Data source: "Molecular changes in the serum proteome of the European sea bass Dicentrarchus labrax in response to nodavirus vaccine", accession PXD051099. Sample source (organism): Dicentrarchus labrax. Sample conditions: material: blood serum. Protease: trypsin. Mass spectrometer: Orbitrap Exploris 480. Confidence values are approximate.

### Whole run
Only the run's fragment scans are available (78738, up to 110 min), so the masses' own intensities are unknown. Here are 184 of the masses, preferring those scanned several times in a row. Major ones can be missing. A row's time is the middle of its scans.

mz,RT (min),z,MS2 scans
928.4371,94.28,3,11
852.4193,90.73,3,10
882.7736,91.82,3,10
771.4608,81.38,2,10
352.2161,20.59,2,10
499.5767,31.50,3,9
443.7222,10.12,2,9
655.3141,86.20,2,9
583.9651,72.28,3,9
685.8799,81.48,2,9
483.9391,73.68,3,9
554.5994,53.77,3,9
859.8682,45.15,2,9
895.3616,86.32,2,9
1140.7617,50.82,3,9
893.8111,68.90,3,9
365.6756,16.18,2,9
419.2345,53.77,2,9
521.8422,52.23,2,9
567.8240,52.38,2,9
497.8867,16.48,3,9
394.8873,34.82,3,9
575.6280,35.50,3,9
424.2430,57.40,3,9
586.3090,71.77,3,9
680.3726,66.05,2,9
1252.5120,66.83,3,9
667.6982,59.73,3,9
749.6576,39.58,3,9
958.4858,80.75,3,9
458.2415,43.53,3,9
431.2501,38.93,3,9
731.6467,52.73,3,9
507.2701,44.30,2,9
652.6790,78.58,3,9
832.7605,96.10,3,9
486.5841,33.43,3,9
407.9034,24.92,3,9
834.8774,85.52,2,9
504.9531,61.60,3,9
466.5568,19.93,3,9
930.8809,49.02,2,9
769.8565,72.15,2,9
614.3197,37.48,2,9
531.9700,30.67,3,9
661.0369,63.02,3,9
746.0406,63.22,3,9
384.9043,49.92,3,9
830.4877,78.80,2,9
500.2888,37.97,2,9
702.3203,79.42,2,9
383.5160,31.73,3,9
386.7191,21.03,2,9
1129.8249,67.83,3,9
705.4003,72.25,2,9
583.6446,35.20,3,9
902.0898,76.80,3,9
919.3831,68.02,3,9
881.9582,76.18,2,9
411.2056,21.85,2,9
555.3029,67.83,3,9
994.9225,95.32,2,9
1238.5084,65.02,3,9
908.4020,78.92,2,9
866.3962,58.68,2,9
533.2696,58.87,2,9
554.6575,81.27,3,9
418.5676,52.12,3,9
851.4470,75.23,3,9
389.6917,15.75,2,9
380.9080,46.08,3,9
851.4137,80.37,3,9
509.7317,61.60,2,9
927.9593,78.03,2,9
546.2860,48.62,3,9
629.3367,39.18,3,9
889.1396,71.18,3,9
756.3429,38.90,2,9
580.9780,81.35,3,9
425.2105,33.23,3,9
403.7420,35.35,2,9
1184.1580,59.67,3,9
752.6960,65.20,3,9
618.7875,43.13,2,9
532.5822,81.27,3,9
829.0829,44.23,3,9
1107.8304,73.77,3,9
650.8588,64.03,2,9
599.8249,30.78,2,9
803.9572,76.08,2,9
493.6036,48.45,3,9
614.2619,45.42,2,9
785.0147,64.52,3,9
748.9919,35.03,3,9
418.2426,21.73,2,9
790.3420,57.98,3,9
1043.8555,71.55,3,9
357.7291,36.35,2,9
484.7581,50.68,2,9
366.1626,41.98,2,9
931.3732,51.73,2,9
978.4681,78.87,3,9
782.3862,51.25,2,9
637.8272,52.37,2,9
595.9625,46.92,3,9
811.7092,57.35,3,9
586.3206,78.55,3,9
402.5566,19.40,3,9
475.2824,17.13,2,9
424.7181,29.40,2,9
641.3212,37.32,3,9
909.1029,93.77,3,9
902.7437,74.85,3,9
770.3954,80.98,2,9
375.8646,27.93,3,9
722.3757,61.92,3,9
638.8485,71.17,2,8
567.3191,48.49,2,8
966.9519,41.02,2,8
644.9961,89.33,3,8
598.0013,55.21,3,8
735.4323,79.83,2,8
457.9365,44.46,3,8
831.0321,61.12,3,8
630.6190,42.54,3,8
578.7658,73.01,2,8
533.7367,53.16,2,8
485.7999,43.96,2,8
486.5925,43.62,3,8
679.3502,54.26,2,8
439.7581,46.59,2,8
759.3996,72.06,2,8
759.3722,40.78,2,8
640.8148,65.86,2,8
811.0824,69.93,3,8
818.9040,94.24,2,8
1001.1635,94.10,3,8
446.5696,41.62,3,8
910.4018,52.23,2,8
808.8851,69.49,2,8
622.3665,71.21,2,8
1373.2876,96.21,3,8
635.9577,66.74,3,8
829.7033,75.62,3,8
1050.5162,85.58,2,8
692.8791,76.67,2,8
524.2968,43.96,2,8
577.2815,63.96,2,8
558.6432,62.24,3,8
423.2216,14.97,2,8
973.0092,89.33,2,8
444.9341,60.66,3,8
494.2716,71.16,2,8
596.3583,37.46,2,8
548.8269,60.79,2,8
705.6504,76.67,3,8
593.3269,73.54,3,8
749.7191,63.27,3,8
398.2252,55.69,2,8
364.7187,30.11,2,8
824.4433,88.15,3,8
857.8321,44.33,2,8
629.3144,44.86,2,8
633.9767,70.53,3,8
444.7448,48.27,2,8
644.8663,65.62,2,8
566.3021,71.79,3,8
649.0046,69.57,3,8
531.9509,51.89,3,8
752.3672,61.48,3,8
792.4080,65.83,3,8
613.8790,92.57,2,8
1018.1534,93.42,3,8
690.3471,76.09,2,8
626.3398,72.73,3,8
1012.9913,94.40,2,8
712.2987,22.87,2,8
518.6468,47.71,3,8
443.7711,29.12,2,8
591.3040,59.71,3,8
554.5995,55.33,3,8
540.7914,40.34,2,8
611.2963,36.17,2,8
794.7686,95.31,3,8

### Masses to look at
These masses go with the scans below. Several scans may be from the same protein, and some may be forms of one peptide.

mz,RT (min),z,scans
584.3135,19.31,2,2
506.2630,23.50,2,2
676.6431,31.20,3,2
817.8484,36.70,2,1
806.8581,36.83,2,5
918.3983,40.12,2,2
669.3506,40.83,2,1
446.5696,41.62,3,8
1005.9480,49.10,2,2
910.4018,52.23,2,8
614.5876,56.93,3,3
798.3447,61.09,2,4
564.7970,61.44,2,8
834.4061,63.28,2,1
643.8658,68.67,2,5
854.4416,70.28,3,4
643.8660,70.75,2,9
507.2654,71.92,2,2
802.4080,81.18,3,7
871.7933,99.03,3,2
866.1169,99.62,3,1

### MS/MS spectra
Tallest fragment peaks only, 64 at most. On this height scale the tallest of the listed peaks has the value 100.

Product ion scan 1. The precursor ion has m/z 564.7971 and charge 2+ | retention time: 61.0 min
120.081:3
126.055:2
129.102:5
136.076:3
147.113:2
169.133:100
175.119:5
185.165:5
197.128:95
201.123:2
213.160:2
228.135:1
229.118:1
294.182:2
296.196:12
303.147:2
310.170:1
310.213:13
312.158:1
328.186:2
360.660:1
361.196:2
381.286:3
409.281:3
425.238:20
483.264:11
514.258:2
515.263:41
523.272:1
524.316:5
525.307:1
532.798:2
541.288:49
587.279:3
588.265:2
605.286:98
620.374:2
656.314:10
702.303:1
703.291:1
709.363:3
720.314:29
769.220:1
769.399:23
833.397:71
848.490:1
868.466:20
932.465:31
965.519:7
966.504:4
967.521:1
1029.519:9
Ion assignments: 175.119: y1 +R, 361.196: y2 +W, 605.286: y4 +PM(ox), 303.147: y4++, 720.314: y5 +D, 360.660: y5++, 833.397: y6 +L, 932.465: y7 +V, 1029.519: y8 +P, 515.263: y8++, 197.128: b2 +VP, 296.196: b3 +V, 409.281: b4 +L, 541.288: y4-CH4SO, 587.279: y4-H2O, 588.265: y4-NH3, 656.314: y5-CH4SO, 702.303: y5-H2O, 703.291: y5-NH3, 769.399: y6-CH4SO, 868.466: y7-CH4SO, 965.519: y8-CH4SO, 483.264: y8-CH4SO++, 169.133: a2, 381.286: a4, 532.798: precursor-CH4SO++, 185.165: internal VL-CO, 201.123: internal LD-CO, 213.160: internal VL, 229.118: internal LD, 310.213: internal PVL, 328.186: internal VLD, 425.238: internal PVLD
Best match: VPVLDPM(ox)WR
Assignment confidence: 0.99
From: Biotinidase (A0A8C4ELY3)

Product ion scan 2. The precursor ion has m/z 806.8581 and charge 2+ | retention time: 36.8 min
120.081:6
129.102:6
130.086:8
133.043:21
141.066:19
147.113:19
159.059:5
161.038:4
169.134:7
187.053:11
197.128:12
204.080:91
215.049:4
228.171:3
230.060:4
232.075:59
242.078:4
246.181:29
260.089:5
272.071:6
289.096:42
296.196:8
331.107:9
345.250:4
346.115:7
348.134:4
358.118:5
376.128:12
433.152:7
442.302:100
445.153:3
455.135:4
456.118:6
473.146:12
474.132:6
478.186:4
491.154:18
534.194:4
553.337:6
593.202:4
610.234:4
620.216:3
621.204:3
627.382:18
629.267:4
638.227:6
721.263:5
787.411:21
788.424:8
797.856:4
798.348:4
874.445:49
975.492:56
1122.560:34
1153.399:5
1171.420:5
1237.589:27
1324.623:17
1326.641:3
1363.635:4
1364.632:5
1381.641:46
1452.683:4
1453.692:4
Ion assignments: 147.113: y1 +K, 246.181: y2 +V, 345.250: y3 +V, 442.302: y4 +P, 627.382: y6 +GQ, 787.411: y7 +C(cam), 874.445: y8 +S, 975.492: y9 +T, 1122.560: y10 +F, 1237.589: y11 +D, 1324.623: y12 +S, 1381.641: y13 +G, 1452.683: y14 +A, 232.075: b2 +C(cam)A, 289.096: b3 +G, 376.128: b4 +S, 491.154: b5 +D, 638.227: b6 +F, 1171.420: b11, 129.102: y1-H2O, 130.086: y1-NH3, 228.171: y2-H2O, 553.337: y5-NH3, 1363.635: y13-H2O, 358.118: b4-H2O, 473.146: b5-H2O, 620.216: b6-H2O, 721.263: b7-H2O, 1153.399: b11-H2O, 133.043: a1, 204.080: a2, 348.134: a4, 797.856: precursor-H2O++, 798.348: precursor-NH3++, 169.134: internal PV-CO, 197.128: internal PV, 242.078: internal GSD-H2O, 260.089: internal GSD, 296.196: internal PVV, 346.115: internal C(cam)GQ, 433.152: internal SC(cam)GQ, 120.081: immonium F, 1364.632: y13-H2O isotope, 1453.692: y14 isotope
Best match: C(cam)AGSDFTSC(cam)GQPVVK
Assignment confidence: 0.99
From: Biotinidase (A0A8C4ELY3)

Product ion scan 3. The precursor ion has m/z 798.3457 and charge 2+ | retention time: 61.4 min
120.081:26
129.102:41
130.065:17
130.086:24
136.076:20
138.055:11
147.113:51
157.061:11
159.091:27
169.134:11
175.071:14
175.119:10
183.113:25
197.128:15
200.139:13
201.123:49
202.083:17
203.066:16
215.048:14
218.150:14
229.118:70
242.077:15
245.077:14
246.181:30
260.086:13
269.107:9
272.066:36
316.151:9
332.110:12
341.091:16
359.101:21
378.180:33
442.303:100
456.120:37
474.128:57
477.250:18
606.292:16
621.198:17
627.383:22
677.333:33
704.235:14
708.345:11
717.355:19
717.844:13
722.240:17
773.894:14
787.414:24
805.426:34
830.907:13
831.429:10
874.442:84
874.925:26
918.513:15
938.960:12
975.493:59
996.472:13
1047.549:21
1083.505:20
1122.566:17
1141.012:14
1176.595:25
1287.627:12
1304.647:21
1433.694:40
Against scan 2, this peptide measures about 17.02 Da lighter. Shared peaks include that scan's y1, y2, y4, y6, y7, y8, y9 and y10. Shifted by that mass: scan 2's b2 to 215.048, b3 to 272.066, b4 to 359.101, b5 to 474.128, b6 to 621.198.
Ion assignments: 147.113: y1 +K, 246.181: y2 +V, 442.303: y4 +PV, 627.383: y6 +GQ, 787.414: y7 +C(cam), 874.442: y8 +S, 975.493: y9 +T, 1122.566: y10 +F, 215.048: b2 +C(pyrocam)A, 272.066: b3 +G, 359.101: b4 +S, 474.128: b5 +D, 621.198: b6 +F, 722.240: b7 +T, 129.102: y1-H2O, 130.086: y1-NH3, 717.844: y14-H2O++, 341.091: b4-H2O, 456.120: b5-H2O, 704.235: b7-H2O, 169.134: internal PV-CO, 175.071: internal SD-CO, 197.128: internal PV, 203.066: internal SD, 242.077: internal GSD-H2O, 260.086: internal GSD, 120.081: immonium F
Best match: C(pyrocam)AGSDFTSC(cam)GQPVVK
Assignment confidence: 0.75
From: Biotinidase (A0A8C4ELY3), if the peptide is right

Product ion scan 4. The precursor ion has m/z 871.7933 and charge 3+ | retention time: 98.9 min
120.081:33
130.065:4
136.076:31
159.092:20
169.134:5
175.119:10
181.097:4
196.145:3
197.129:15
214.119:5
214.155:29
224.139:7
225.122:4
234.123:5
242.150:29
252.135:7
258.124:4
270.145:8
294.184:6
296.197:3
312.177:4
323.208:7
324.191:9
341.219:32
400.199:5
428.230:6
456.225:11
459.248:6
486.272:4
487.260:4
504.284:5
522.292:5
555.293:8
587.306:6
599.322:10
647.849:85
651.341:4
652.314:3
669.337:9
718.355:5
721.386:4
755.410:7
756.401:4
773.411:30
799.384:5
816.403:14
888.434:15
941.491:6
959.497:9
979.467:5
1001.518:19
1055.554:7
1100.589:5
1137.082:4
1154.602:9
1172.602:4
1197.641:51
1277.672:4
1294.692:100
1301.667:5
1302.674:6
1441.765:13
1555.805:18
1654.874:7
Ion assignments: 175.119: y1 +R, 312.177: y2 +H, 459.248: y3 +F, 587.306: y4 +Q, 888.434: y7 +DSV, 1001.518: y8 +L, 1100.589: y9 +V, 1197.641: y10 +P, 599.322: y10++, 1294.692: y11 +P, 647.849: y11++, 1441.765: y12 +F, 721.386: y12++, 1555.805: y13 +N, 1654.874: y14 +V, 1055.554: y18++, 1137.082: y19++ +Y, 242.150: b2 +QL, 341.219: b3 +V, 504.284: b4 +Y, 959.497: b8, 1172.602: b10 +VN, 1277.672: y11-NH3, 224.139: b2-H2O, 225.122: b2-NH3, 323.208: b3-H2O, 324.191: b3-NH3, 486.272: b4-H2O, 487.260: b4-NH3, 755.410: b7-H2O, 756.401: b7-NH3, 941.491: b8-H2O, 1154.602: b10-H2O, 1301.667: b11-H2O, 214.155: a2, 169.134: internal PV-CO, 197.129: internal PV, 214.119: internal VN, 252.135: internal PTA-H2O, 258.124: internal AW, 270.145: internal PTA, 294.184: internal PPV, 400.199: internal WVN, 456.225: internal PTAW, 522.292: internal PPVLD, 555.293: internal PTAWV, 669.337: internal PTAWVN, 120.081: immonium F, 136.076: immonium Y, 159.092: immonium W, 1302.674: b11-H2O isotope
Best match: QLVYPTAWVNFPPVLDSVQFHR
Assignment confidence: 0.99
From: Biotinidase (A0A8C4ELY3)

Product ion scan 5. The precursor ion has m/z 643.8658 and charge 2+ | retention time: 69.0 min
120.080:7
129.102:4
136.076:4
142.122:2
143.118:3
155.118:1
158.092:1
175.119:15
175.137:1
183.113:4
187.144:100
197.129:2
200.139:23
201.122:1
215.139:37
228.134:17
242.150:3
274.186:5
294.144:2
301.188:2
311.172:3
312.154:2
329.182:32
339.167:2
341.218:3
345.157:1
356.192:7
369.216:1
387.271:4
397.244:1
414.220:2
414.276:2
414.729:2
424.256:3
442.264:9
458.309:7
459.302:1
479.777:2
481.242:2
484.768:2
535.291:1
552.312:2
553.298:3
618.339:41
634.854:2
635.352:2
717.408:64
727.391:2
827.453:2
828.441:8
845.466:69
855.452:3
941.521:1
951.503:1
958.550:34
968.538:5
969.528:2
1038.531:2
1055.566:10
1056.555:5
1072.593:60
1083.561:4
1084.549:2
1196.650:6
Ion assignments: 175.119: y1 +R, 274.186: y2 +V, 387.271: y3 +L, 458.309: y4 +A, 618.339: y5 +C(cam), 717.408: y6 +V, 845.466: y7 +Q, 958.550: y8 +L, 479.777: y8++, 1072.593: y9 +N, 215.139: b2 +TL, 329.182: b3 +N, 442.264: b4 +L, 158.092: y1-NH3, 828.441: y7-NH3, 941.521: y8-NH3, 1055.566: y9-NH3, 197.129: b2-H2O, 311.172: b3-H2O, 312.154: b3-NH3, 424.256: b4-H2O, 552.312: b5-H2O, 553.298: b5-NH3, 187.144: a2, 301.188: a3, 635.352: precursor-NH3++, 200.139: internal LN-CO, 228.134: internal LN, 242.150: internal LQ, 341.218: internal LNL, 345.157: internal C(cam)AL, 356.192: internal NLQ
Best match: TLNLQVC(cam)ALVR
Assignment confidence: 0.99
From: Biotinidase (A0A8C4ELY3)

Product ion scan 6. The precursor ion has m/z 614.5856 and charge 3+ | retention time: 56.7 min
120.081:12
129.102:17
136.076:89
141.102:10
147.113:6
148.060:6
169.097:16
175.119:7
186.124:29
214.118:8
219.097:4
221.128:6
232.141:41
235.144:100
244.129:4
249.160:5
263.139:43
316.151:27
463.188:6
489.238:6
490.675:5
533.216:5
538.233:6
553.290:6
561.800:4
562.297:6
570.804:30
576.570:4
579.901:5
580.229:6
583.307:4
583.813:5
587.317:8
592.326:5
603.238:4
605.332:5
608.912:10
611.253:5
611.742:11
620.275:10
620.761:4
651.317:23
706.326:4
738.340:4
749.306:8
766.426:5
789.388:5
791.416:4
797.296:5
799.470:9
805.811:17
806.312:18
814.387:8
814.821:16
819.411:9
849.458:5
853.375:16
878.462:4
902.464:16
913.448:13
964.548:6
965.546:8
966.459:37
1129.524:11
Ion assignments: 175.119: y1 +R, 232.141: y2 +G, 489.238: y5 +AAD, 620.275: y6 +M, 749.306: y13++, 814.821: y14++ +M, 576.570: y15+++ +V, 214.118: b2 +NV, 805.811: y14-H2O++, 806.312: y14-NH3++, 186.124: a2, 608.912: precursor-NH3+++
Best match: NVMEEPQNLEMAADGR with a calcium ion in place of two protons (+37.947 Da) (unlocalised)
Assignment confidence: 0.35
From: Biotinidase (A0A8C4ELY3), if the peptide is right

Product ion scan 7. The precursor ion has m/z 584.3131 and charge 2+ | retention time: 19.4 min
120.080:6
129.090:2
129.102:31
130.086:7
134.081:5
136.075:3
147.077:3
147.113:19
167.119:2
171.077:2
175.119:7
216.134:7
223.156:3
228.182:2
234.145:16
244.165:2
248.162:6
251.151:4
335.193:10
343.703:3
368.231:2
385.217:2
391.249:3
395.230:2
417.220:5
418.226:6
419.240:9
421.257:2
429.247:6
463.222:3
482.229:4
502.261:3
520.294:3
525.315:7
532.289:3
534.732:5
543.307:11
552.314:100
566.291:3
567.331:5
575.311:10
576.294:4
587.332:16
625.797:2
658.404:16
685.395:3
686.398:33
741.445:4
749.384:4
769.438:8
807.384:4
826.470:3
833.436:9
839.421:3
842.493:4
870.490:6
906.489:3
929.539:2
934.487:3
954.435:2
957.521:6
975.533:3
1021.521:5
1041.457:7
Ion assignments: 147.113: y1 +K, 234.145: y2 +S, 335.193: y3 +T, 749.384: y7, 419.240: b3 +RVY, 833.436: b7, 417.220: b7++, 934.487: b8 +T, 1021.521: b9 +S, 129.102: y1-H2O, 130.086: y1-NH3, 216.134: y2-H2O, 502.261: b9-H2O++, 228.182: a2, 391.249: a3, 906.489: a8, 575.311: precursor-H2O++, 136.075: immonium Y
Best match: RVYPSVMTSK
Assignment confidence: 0.90
From: Biotinidase (A0A8C4ELY3)

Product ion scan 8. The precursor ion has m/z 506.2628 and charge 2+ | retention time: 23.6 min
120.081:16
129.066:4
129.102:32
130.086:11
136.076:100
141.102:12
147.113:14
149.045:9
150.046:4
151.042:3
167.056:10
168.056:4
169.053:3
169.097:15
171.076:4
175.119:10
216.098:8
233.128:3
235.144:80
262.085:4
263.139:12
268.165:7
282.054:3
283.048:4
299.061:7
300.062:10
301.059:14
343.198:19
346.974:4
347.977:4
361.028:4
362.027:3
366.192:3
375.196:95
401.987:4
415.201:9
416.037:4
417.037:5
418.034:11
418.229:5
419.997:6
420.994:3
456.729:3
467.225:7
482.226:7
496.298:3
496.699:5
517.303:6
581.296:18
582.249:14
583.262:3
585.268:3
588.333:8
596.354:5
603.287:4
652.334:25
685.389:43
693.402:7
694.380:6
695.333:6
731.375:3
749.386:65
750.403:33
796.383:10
Against scan 7, the neutral mass is about 156.10 Da lighter. Shared peaks include scan 7's y1 and y7. Moved by the same mass: scan 7's b3 to 263.139 (b2 here).
Ion assignments: 147.113: y1 +K, 652.334: y6, 749.386: y7 +P, 375.196: y7++, 456.729: y8++ +Y, 263.139: b2 +VY, 129.102: y1-H2O, 130.086: y1-NH3, 731.375: y7-H2O, 366.192: y7-H2O++, 235.144: a2, 415.201: internal PSVM, 136.076: immonium Y
Best match: VYPSVMTSK
Assignment confidence: 0.95
From: Biotinidase (A0A8C4ELY3)

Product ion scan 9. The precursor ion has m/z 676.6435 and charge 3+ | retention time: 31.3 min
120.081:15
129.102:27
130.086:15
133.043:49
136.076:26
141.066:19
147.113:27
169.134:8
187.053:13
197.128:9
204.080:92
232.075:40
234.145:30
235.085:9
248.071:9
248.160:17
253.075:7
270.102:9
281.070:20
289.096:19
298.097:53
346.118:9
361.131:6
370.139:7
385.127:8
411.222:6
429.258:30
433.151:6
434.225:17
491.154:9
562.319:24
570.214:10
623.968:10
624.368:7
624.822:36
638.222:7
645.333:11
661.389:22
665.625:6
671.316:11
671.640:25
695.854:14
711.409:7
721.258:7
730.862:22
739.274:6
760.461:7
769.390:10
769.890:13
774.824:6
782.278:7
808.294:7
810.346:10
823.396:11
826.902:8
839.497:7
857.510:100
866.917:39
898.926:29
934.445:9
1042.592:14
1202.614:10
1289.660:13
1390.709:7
Relative to scan 2, the neutral mass is about 415.21 Da heavier. The peaks in common include that scan's b2, b3, b5, b6 and y1. Moved by the same mass: that scan's y2 to 661.389 (y6 here), y3 to 760.461 (y7 here), y4 to 857.510 (y8 here), y6 to 1042.592 (y10 here), y7 to 1202.614 (y11 here).
Ion assignments: 147.113: y1 +K, 234.145: y2 +S, 434.225: y4 +AE, 562.319: y5 +K, 661.389: y6 +V, 760.461: y7 +V, 857.510: y8 +P, 429.258: y8++, 1042.592: y10 +GQ, 1202.614: y11 +C(cam), 1289.660: y12 +S, 645.333: y12++, 1390.709: y13 +T, 695.854: y13++, 769.390: y14++ +F, 826.902: y15++ +D, 898.926: y17++ +GS, 934.445: y18++ +A, 232.075: b2 +C(cam)A, 289.096: b3 +G, 491.154: b5 +SD, 638.222: b6 +F, 739.274: b7 +T, 129.102: y1-H2O, 130.086: y1-NH3, 839.497: y8-H2O, 721.258: b7-H2O, 808.294: b8-H2O, 133.043: a1, 204.080: a2, 169.134: internal PV-CO, 197.128: internal PV, 248.071: internal SC(cam), 346.118: internal C(cam)GQ, 433.151: internal SC(cam)GQ, 624.368: internal PVVKAE, 120.081: immonium F, 769.890: y14++ isotope
Best match: C(cam)AGSDFTSC(cam)GQPVVKAESK
Assignment confidence: 0.99
From: Biotinidase (A0A8C4ELY3)

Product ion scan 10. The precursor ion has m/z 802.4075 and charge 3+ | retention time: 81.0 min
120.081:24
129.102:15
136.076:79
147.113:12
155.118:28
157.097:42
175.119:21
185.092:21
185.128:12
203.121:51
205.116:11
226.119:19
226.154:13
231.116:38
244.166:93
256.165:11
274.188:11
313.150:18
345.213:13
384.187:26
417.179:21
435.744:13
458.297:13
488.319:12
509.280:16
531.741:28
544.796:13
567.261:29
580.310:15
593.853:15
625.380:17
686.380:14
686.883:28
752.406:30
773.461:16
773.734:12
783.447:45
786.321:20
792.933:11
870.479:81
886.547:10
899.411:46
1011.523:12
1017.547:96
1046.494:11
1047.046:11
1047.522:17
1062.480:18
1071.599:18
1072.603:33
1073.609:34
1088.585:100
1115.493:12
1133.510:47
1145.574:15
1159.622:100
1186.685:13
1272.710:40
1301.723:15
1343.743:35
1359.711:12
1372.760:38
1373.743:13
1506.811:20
Ion assignments: 175.119: y1 +R, 274.188: y2 +V, 488.319: y4 +TI, 625.380: y5 +H, 783.447: y7 +GT, 870.479: y8 +S, 435.744: y8++, 1017.547: y9 +F, 509.280: y9++, 1088.585: y10 +A, 544.796: y10++, 1159.622: y11 +A, 580.310: y11++, 1272.710: y12 +L, 1343.743: y13 +A, 1506.811: y14 +Y, 1011.523: y19++, 1047.046: y20++ +A, 185.092: b2 +SP, 313.150: b3 +Q, 384.187: b4 +A, 786.321: b8, 899.411: b9 +L, 1062.480: b10 +Y, 1133.510: b11 +A, 1115.493: b11-H2O, 157.097: a2, 185.128: internal AL, 226.119: internal PQ, 256.165: internal ALA, 120.081: immonium F, 136.076: immonium Y
Best match: SPQAGSEELYALAAFSGTHTIVR
Assignment confidence: 0.98
From: Biotinidase (A0A8C4ELY3)

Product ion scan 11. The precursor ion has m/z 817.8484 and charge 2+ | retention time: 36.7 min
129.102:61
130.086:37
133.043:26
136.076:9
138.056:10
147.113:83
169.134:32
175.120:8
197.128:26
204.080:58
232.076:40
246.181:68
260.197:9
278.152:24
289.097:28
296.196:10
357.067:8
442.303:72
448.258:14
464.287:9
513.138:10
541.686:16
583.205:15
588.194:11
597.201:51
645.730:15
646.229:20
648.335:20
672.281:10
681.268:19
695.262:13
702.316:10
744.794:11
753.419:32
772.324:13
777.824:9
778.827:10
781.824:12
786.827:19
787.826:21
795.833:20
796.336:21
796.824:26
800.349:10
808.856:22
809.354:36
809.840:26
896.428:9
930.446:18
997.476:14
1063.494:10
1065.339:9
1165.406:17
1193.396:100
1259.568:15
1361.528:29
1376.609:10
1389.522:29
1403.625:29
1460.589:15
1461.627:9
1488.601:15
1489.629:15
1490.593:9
Relative to scan 2, this peptide measures about 21.98 Da heavier. The peaks in common include scan 2's b2, b3, y1, y2 and y4. Moved by the same mass: scan 2's b5 to 513.138, b11 to 1193.396, y11 to 1259.568, y13 to 1403.625.
Ion assignments: 147.113: y1 +K, 246.181: y2 +V, 442.303: y4 +PV, 1259.568: y11, 1403.625: y13 +GS, 702.316: y13++, 232.076: b2 +C(cam)A, 289.097: b3 +G, 513.138: b5 +SD(na), 1065.339: b10, 1193.396: b11 +Q, 1389.522: b13 +PV, 1488.601: b14 +V, 129.102: y1-H2O, 130.086: y1-NH3, 133.043: a1, 204.080: a2, 1165.406: a11, 1361.528: a13, 1460.589: a14, 169.134: internal PV-CO, 197.128: internal PV, 296.196: internal PVV
Best match: C(cam)AGSDFTSC(cam)GQPVVK plus a sodium ion in place of a proton (+21.982 Da), site not determined
Assignment confidence: 0.90
From: Biotinidase (A0A8C4ELY3)

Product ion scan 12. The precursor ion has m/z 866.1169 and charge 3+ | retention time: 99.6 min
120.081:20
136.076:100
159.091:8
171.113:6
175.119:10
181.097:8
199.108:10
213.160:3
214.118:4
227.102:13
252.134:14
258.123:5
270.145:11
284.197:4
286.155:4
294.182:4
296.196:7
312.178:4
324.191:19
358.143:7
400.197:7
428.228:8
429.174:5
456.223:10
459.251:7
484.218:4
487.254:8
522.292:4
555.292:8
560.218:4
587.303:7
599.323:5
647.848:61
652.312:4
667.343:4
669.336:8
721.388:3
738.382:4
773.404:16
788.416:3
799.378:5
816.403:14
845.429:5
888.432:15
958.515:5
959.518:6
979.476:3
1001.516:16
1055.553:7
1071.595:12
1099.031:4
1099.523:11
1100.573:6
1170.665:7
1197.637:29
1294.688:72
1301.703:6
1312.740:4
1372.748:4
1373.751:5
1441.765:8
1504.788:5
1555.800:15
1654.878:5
Compared with scan 4, this peptide measures about 17.03 Da lighter. Shared peaks include scan 4's y10++, y11, y11++, y12, y12++, y13, y14 and y18++. Moved by the same mass: scan 4's b3 to 324.191, b4 to 487.254.
Ion assignments: 175.119: y1 +R, 312.178: y2 +H, 459.251: y3 +F, 587.303: y4 +Q, 773.404: y6 +SV, 888.432: y7 +D, 1001.516: y8 +L, 1197.637: y10 +PV, 599.323: y10++, 1294.688: y11 +P, 647.848: y11++, 1441.765: y12 +F, 721.388: y12++, 1555.800: y13 +N, 1654.878: y14 +V, 1055.553: y18++, 324.191: b3 +(pyro)-QLV, 487.254: b4 +Y, 667.343: b6-H2O, 738.382: b7-H2O, 296.196: a3, 171.113: internal PT-CO, 181.097: internal PT-H2O, 199.108: internal PT, 213.160: internal LV, 214.118: internal VN, 252.134: internal PTA-H2O, 258.123: internal AW, 270.145: internal PTA, 286.155: internal WV, 294.182: internal PPV, 400.197: internal WVN, 456.223: internal PTAW, 522.292: internal PPVLD, 555.292: internal PTAWV, 669.336: internal PTAWVN, 120.081: immonium F, 136.076: immonium Y, 159.091: immonium W
Best match: (pyro)-QLVYPTAWVNFPPVLDSVQFHR
Assignment confidence: 0.99
From: Biotinidase (A0A8C4ELY3)

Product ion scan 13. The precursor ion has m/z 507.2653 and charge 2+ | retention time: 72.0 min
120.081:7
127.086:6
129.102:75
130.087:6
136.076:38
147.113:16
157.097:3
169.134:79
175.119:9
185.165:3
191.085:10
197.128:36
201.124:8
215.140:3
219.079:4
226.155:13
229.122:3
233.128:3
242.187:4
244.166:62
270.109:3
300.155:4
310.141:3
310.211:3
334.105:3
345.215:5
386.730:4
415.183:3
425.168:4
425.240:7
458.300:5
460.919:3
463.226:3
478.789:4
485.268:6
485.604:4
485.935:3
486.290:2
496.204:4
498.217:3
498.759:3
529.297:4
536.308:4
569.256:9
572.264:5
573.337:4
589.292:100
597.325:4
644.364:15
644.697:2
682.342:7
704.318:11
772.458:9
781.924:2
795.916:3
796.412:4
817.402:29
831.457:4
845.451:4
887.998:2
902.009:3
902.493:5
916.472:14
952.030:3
Ion assignments: 175.119: y1 +R, 589.292: y4 +PMW, 704.318: y5 +D, 817.402: y6 +L, 916.472: y7 +V, 197.128: b2 +PV, 310.211: b3 +L, 425.240: b4 +D, 572.264: y4-NH3, 169.134: a2, 415.183: internal PMW
Best match: PVLDPMWR
Assignment confidence: 0.98
From: Biotinidase (A0A8C4ELY3)

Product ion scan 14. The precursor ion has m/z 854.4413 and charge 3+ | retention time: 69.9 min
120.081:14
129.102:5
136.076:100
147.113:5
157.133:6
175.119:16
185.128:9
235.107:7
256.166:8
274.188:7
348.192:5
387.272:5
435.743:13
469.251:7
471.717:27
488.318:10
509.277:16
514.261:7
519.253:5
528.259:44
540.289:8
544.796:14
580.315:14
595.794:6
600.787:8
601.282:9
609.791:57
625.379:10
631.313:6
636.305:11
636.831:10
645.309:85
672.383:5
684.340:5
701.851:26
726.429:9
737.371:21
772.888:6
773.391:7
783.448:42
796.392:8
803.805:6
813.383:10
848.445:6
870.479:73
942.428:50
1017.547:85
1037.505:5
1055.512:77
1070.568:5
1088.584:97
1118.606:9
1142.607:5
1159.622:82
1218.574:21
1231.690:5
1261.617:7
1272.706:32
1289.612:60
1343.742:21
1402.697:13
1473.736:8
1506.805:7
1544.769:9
Against scan 10, this peptide measures about 156.10 Da heavier. Recurring here: scan 10's y9++, y10, y10++, y11, y11++, y12, y13 and y14. Shifted by that mass: scan 10's b3 to 469.251 (b4 here), b4 to 540.289 (b5 here), b8 to 942.428 (b9 here), b9 to 1055.512 (b10 here), b10 to 1218.574 (b11 here).
Ion assignments: 175.119: y1 +R, 274.188: y2 +V, 387.272: y3 +I, 488.318: y4 +T, 625.379: y5 +H, 726.429: y6 +T, 783.448: y7 +G, 870.479: y8 +S, 435.743: y8++, 1017.547: y9 +F, 509.277: y9++, 1088.584: y10 +A, 544.796: y10++, 1159.622: y11 +A, 580.315: y11++, 1272.706: y12 +L, 1343.742: y13 +A, 1506.805: y14 +Y, 469.251: b4, 540.289: b5 +A, 684.340: b7 +GS, 813.383: b8 +E, 942.428: b9 +E, 471.717: b9++, 1055.512: b10 +L, 528.259: b10++, 1218.574: b11 +Y, 609.791: b11++, 1289.612: b12 +A, 645.309: b12++, 1402.697: b13 +L, 701.851: b13++, 1473.736: b14 +A, 737.371: b14++, 1544.769: b15 +A, 772.888: b15++, 1037.505: b20++, 1070.568: y10-H2O, 519.253: b10-H2O++, 600.787: b11-H2O++, 601.282: b11-NH3++, 636.305: b12-H2O++, 1261.617: a12, 848.445: precursor-H2O+++, 157.133: internal AL-CO, 185.128: internal AL, 235.107: internal YA, 256.166: internal ALA, 348.192: internal LYA, 120.081: immonium F, 136.076: immonium Y, 773.391: b15++ isotope
Best match: RSPQAGSEELYALAAFSGTHTIVR
Assignment confidence: 0.99
From: Biotinidase (A0A8C4ELY3)

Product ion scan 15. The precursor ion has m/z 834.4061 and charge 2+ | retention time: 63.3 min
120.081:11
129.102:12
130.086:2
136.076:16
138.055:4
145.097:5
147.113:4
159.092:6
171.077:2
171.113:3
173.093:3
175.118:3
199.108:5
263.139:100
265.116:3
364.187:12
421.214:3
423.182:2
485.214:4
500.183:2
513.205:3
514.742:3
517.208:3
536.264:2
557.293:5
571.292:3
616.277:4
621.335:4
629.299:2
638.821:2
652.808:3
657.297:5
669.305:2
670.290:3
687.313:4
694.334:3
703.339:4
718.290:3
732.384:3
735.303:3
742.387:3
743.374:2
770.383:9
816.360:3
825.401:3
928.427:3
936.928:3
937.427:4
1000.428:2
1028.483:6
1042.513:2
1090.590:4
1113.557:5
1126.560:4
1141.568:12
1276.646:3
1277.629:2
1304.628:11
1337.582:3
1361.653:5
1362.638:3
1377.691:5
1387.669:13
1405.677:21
Ion assignments: 263.139: y2 +PF, 364.187: y3 +T, 1277.629: y12, 657.297: b5, 770.383: b6 +I, 1028.483: b10, 514.742: b10++, 1141.568: b11 +I, 571.292: b11++, 1304.628: b12 +Y, 652.808: b12++, 1405.677: b13 +T, 703.339: b13++, 1387.669: b13-H2O, 694.334: b13-H2O++, 742.387: a6, 825.401: precursor-H2O++, 171.113: internal IG, 199.108: internal TP, 120.081: immonium F, 136.076: immonium Y
Best match: FDKEHIGGSGIYTPF
Assignment confidence: 0.99
From: Biotinidase (A0A8C4ELY3)

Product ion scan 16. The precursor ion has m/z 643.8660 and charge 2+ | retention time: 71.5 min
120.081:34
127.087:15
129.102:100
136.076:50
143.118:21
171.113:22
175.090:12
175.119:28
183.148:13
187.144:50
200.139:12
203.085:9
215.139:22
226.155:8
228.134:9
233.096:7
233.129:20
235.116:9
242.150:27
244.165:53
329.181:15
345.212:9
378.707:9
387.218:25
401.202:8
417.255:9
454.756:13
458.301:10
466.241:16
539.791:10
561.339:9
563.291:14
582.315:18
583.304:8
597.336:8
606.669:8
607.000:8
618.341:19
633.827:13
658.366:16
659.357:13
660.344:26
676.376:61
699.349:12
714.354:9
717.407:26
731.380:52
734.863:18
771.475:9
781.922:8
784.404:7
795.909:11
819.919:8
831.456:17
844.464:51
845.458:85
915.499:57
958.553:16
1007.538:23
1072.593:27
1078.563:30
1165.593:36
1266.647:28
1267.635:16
The same precursor as scan 5, but 2 min later. Shared peaks include that scan's b2, b3, y1, y5, y6, y7, y8 and y9.
Ion assignments: 175.119: y1 +R, 618.341: y5, 717.407: y6 +V, 845.458: y7 +Q, 958.553: y8 +L, 1072.593: y9 +N, 215.139: b2 +TL, 329.181: b3 +N, 187.144: a2
Best match: TLNLQVC(cam)ALVR
Assignment confidence: 0.99
From: Biotinidase (A0A8C4ELY3)

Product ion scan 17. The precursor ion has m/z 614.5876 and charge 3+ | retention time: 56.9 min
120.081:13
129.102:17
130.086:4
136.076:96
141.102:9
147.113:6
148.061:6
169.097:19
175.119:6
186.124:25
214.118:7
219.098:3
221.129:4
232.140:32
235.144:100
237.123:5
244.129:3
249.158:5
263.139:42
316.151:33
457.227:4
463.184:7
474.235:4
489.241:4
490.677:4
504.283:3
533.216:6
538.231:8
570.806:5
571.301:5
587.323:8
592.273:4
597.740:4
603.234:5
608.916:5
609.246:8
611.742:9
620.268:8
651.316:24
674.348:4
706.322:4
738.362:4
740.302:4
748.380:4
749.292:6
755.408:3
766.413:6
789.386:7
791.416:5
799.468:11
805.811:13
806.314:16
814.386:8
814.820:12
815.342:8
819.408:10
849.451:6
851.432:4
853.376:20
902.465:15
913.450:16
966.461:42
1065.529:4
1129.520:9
Ion assignments: 175.119: y1 +R, 232.140: y2 +G, 489.241: y5 +AAD, 814.820: y14++, 214.118: b2 +NV, 611.742: y11-NH3++, 740.302: y13-H2O++, 805.811: y14-H2O++, 806.314: y14-NH3++, 186.124: a2, 608.916: precursor-NH3+++, 609.246: precursor-NH3+++ isotope
Best match: NVMEEPQNLEMAADGR plus a calcium ion in place of two protons (+37.947 Da), site not determined
Assignment confidence: 0.40
From: Biotinidase (A0A8C4ELY3), if the peptide is right

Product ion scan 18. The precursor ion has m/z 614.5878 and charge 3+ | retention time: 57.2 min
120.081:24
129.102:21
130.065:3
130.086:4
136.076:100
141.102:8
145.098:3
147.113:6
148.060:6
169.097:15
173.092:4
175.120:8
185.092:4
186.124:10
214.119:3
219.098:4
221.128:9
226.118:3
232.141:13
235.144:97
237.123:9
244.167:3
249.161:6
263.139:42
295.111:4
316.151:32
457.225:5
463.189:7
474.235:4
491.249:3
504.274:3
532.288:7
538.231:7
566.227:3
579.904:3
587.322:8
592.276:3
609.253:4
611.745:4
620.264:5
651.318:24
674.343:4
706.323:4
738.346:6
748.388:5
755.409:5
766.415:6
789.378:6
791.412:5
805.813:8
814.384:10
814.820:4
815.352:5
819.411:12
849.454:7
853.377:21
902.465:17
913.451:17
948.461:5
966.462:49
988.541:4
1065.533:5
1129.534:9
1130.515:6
Ion assignments: nothing assigned
Best match: unidentified

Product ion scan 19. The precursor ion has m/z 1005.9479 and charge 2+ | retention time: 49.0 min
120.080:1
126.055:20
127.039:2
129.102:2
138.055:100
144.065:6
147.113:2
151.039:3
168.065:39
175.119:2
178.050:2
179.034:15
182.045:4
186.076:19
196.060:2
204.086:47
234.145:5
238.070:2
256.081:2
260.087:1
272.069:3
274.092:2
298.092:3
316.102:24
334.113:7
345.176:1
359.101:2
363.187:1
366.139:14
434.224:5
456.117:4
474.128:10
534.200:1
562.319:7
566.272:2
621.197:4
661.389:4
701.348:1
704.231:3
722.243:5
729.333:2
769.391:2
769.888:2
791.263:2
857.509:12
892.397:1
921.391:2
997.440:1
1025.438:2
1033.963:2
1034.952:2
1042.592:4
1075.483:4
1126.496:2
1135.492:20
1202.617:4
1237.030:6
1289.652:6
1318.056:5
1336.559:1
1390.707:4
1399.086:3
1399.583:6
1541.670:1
Compared with scan 9, the neutral mass is about 17.03 Da lighter. Shared peaks include that scan's y5, y6, y8, y10, y11, y12, y13 and y14++. Shifted by that mass: that scan's b3 to 272.069, b5 to 474.128, b6 to 621.197, b7 to 722.243.
Ion assignments: 147.113: y1 +K, 234.145: y2 +S, 363.187: y3 +E, 434.224: y4 +A, 562.319: y5 +K, 661.389: y6 +V, 857.509: y8 +PV, 1042.592: y10 +GQ, 1202.617: y11 +C(cam), 1289.652: y12 +S, 1390.707: y13 +T, 769.391: y14++ +F, 272.069: b3 +C(pyrocam)AG, 359.101: b4 +S, 474.128: b5 +D, 621.197: b6 +F, 722.243: b7 +T, 129.102: y1-H2O, 345.176: y3-H2O, 456.117: b5-H2O, 704.231: b7-H2O, 791.263: b8-H2O, 997.440: precursor-NH3++, 120.080: immonium F, 769.888: y14++ isotope
Best match: C(pyrocam)AGSDFTSC(cam)GQPVVKAESK
Assignment confidence: 0.70
From: Biotinidase (A0A8C4ELY3), if the peptide is right

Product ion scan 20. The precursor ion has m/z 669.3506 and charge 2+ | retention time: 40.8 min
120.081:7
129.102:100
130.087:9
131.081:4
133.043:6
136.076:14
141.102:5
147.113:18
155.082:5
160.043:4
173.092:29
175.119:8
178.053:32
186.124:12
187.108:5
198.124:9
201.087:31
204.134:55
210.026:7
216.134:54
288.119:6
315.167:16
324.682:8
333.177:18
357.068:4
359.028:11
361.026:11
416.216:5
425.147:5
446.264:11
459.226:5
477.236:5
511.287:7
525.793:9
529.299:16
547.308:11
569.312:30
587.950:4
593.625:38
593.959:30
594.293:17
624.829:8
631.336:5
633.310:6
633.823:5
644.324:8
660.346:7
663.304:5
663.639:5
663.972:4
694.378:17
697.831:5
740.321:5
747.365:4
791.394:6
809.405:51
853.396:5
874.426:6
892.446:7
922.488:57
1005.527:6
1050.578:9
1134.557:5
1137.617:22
Ion assignments: 147.113: y1 +K, 204.134: y2 +G, 333.177: y3 +E, 446.264: y4 +L, 547.308: y5 +T, 694.378: y6 +F, 809.405: y7 +D, 922.488: y8 +I, 1050.578: y9 +K, 525.793: y9++, 1137.617: y10 +S, 569.312: y10++, 201.087: b2 +AE, 288.119: b3 +S, 416.216: b4 +K, 529.299: b5 +I, 644.324: b6 +D, 791.394: b7 +F, 892.446: b8 +T, 1005.527: b9 +L, 129.102: y1-H2O, 130.087: y1-NH3, 186.124: y2-H2O, 187.108: y2-NH3, 315.167: y3-H2O, 624.829: y11-H2O++, 511.287: b5-H2O, 874.426: b8-H2O, 173.092: a2, 660.346: precursor-H2O++, 198.124: internal SK-H2O, 216.134: internal SK, 477.236: internal IDFT, 120.081: immonium F
Best match: AESKIDFTLEGK
Assignment confidence: 0.99
From: Biotinidase (A0A8C4ELY3)

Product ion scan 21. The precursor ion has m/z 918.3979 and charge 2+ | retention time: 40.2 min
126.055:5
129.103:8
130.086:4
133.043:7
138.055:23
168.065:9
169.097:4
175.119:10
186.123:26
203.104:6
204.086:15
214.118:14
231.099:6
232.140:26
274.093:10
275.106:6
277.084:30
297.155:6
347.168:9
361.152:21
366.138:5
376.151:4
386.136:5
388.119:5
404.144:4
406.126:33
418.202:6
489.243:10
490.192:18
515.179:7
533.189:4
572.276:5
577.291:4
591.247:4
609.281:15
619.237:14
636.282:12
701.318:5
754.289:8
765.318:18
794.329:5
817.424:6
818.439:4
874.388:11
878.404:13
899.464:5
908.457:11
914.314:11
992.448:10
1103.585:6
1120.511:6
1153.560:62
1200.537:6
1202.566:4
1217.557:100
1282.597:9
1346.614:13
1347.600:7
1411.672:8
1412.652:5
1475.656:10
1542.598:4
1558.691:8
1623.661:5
Ion assignments: 175.119: y1 +R, 232.140: y2 +G, 347.168: y3 +D, 418.202: y4 +A, 489.243: y5 +A, 636.282: y6 +M(ox), 765.318: y7 +E, 878.404: y8 +L, 992.448: y9 +N, 1120.511: y10 +Q, 1217.557: y11 +P, 609.281: y11++, 1346.614: y12 +E, 1475.656: y13 +E, 214.118: b2 +NV, 361.152: b3 +M(ox), 490.192: b4 +E, 619.237: b5 +E, 572.276: y6-CH4SO, 701.318: y7-CH4SO, 1153.560: y11-CH4SO, 1282.597: y12-CH4SO, 297.155: b3-CH4SO, 186.123: a2, 591.247: a5, 277.084: internal M(ox)E, 376.151: internal VM(ox)E, 388.119: internal M(ox)EE-H2O, 406.126: internal M(ox)EE
Best match: NVM(ox)EEPQNLEM(ox)AADGR
Assignment confidence: 0.99
From: Biotinidase (A0A8C4ELY3)

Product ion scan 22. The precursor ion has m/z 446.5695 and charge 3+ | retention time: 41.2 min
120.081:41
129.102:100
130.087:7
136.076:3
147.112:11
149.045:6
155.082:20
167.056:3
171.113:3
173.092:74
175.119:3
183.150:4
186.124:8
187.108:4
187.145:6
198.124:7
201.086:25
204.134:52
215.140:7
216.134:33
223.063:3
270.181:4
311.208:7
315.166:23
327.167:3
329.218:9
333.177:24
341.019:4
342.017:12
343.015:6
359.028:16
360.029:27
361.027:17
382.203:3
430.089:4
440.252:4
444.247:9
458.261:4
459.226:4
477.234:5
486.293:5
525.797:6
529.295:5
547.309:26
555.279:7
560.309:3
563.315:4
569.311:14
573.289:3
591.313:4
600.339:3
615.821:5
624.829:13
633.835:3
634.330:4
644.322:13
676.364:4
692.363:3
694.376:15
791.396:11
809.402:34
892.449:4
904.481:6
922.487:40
Same neutral mass as scan 20, at another charge and at about the same time. Shared peaks include that scan's y2, y3, y5, y6, y7, y8, y9++ and y10++.
Ion assignments: 147.112: y1 +K, 204.134: y2 +G, 333.177: y3 +E, 547.309: y5 +TL, 694.376: y6 +F, 809.402: y7 +D, 922.487: y8 +I, 525.797: y9++ +K, 569.311: y10++ +S, 633.835: y11++ +E, 201.086: b2 +AE, 529.295: b5 +SKI, 644.322: b6 +D, 791.396: b7 +F, 892.449: b8 +T, 129.102: y1-H2O, 130.087: y1-NH3, 186.124: y2-H2O, 187.108: y2-NH3, 315.166: y3-H2O, 676.364: y6-H2O, 904.481: y8-H2O, 560.309: y10-H2O++, 624.829: y11-H2O++, 173.092: a2, 187.145: internal TL-CO, 198.124: internal SK-H2O, 215.140: internal TL, 216.134: internal SK, 311.208: internal SKI-H2O, 329.218: internal SKI, 444.247: internal SKID, 458.261: internal ESKI, 477.234: internal IDFT, 120.081: immonium F
Best match: AESKIDFTLEGK
Assignment confidence: 0.99
From: Biotinidase (A0A8C4ELY3)

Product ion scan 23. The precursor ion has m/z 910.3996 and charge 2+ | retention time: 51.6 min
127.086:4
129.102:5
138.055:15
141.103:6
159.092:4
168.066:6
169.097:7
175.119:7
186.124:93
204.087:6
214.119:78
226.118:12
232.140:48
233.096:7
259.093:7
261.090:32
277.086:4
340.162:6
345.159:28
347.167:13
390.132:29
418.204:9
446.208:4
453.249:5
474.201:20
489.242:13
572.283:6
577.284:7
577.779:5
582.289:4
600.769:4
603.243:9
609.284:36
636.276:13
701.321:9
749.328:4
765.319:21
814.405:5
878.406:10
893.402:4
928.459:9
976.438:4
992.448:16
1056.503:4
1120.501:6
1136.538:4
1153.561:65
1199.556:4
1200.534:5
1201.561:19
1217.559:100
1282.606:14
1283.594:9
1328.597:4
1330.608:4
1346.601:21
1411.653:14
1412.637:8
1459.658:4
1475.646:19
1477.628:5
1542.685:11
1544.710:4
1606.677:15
Against scan 21, the neutral mass is about 16.00 Da lighter. Shared peaks include scan 21's y7, y8, y9, y10, y11, y11++, y12 and y13. Moved by the same mass: scan 21's b3 to 345.159, b4 to 474.201, b5 to 603.243.
Ion assignments: 175.119: y1 +R, 232.140: y2 +G, 347.167: y3 +D, 418.204: y4 +A, 489.242: y5 +A, 636.276: y6 +M(ox), 765.319: y7 +E, 878.406: y8 +L, 992.448: y9 +N, 1120.501: y10 +Q, 1217.559: y11 +P, 609.284: y11++, 1346.601: y12 +E, 1475.646: y13 +E, 1606.677: y14 +M, 214.119: b2 +NV, 345.159: b3 +M, 474.201: b4 +E, 603.243: b5 +E, 701.321: y7-CH4SO, 814.405: y8-CH4SO, 1056.503: y10-CH4SO, 1153.561: y11-CH4SO, 1199.556: y11-H2O, 1200.534: y11-NH3, 577.284: y11-CH4SO++, 600.769: y11-NH3++, 1282.606: y12-CH4SO, 1328.597: y12-H2O, 1411.653: y13-CH4SO, 1542.685: y14-CH4SO, 186.124: a2, 446.208: a4, 226.118: internal PQ, 233.096: internal ME-CO, 259.093: internal EE, 261.090: internal ME, 277.086: internal EM(ox), 340.162: internal PQN, 390.132: internal MEE, 582.289: internal PQNLE
Best match: NVMEEPQNLEM(ox)AADGR
Assignment confidence: 0.99
From: Biotinidase (A0A8C4ELY3)

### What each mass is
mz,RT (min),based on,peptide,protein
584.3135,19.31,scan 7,RVYPSVMTSK,Biotinidase (A0A8C4ELY3)
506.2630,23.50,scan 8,VYPSVMTSK,Biotinidase (A0A8C4ELY3)
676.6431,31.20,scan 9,C(cam)AGSDFTSC(cam)GQPVVKAESK,Biotinidase (A0A8C4ELY3)
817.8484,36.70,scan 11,C(cam)AGSDFTSC(cam)GQPVVK + a sodium ion in place of a proton (+21.982 Da) (site open),Biotinidase (A0A8C4ELY3)
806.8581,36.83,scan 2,C(cam)AGSDFTSC(cam)GQPVVK,Biotinidase (A0A8C4ELY3)
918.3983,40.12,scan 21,NVM(ox)EEPQNLEM(ox)AADGR,Biotinidase (A0A8C4ELY3)
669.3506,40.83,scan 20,AESKIDFTLEGK,Biotinidase (A0A8C4ELY3)
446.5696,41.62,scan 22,AESKIDFTLEGK,Biotinidase (A0A8C4ELY3)
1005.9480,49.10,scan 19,C(pyrocam)AGSDFTSC(cam)GQPVVKAESK (uncertain),"Biotinidase (A0A8C4ELY3), if the peptide is right"
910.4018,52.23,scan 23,NVMEEPQNLEM(ox)AADGR,Biotinidase (A0A8C4ELY3)
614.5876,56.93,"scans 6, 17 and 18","NVMEEPQNLEMAADGR and a calcium ion in place of two protons (+37.947 Da), position not fixed by the fragments (only a guess)","Biotinidase (A0A8C4ELY3), if the peptide is right"
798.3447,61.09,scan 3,C(pyrocam)AGSDFTSC(cam)GQPVVK (uncertain),"Biotinidase (A0A8C4ELY3), if the peptide is right"
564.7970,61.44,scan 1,VPVLDPM(ox)WR,Biotinidase (A0A8C4ELY3)
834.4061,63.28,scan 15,FDKEHIGGSGIYTPF,Biotinidase (A0A8C4ELY3)
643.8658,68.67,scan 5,TLNLQVC(cam)ALVR,Biotinidase (A0A8C4ELY3)
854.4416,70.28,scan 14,RSPQAGSEELYALAAFSGTHTIVR,Biotinidase (A0A8C4ELY3)
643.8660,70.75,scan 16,TLNLQVC(cam)ALVR,Biotinidase (A0A8C4ELY3)
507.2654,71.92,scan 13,PVLDPMWR,Biotinidase (A0A8C4ELY3)
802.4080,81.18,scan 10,SPQAGSEELYALAAFSGTHTIVR,Biotinidase (A0A8C4ELY3)
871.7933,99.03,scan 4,QLVYPTAWVNFPPVLDSVQFHR,Biotinidase (A0A8C4ELY3)
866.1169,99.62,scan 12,(pyro)-QLVYPTAWVNFPPVLDSVQFHR,Biotinidase (A0A8C4ELY3)

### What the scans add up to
- Scans 1, 2, 4, 5, 7, 8, 9, 10, 11, 12, 13, 14, 15, 16, 20, 21, 22 and 23: 13 peptides of Biotinidase (A0A8C4ELY3). These scans cover residues 256-277, 294-308, 330-338, 415-476 and 481-506 of its 537 residues. Scans 3, 6, 17 and 19 may belong here too.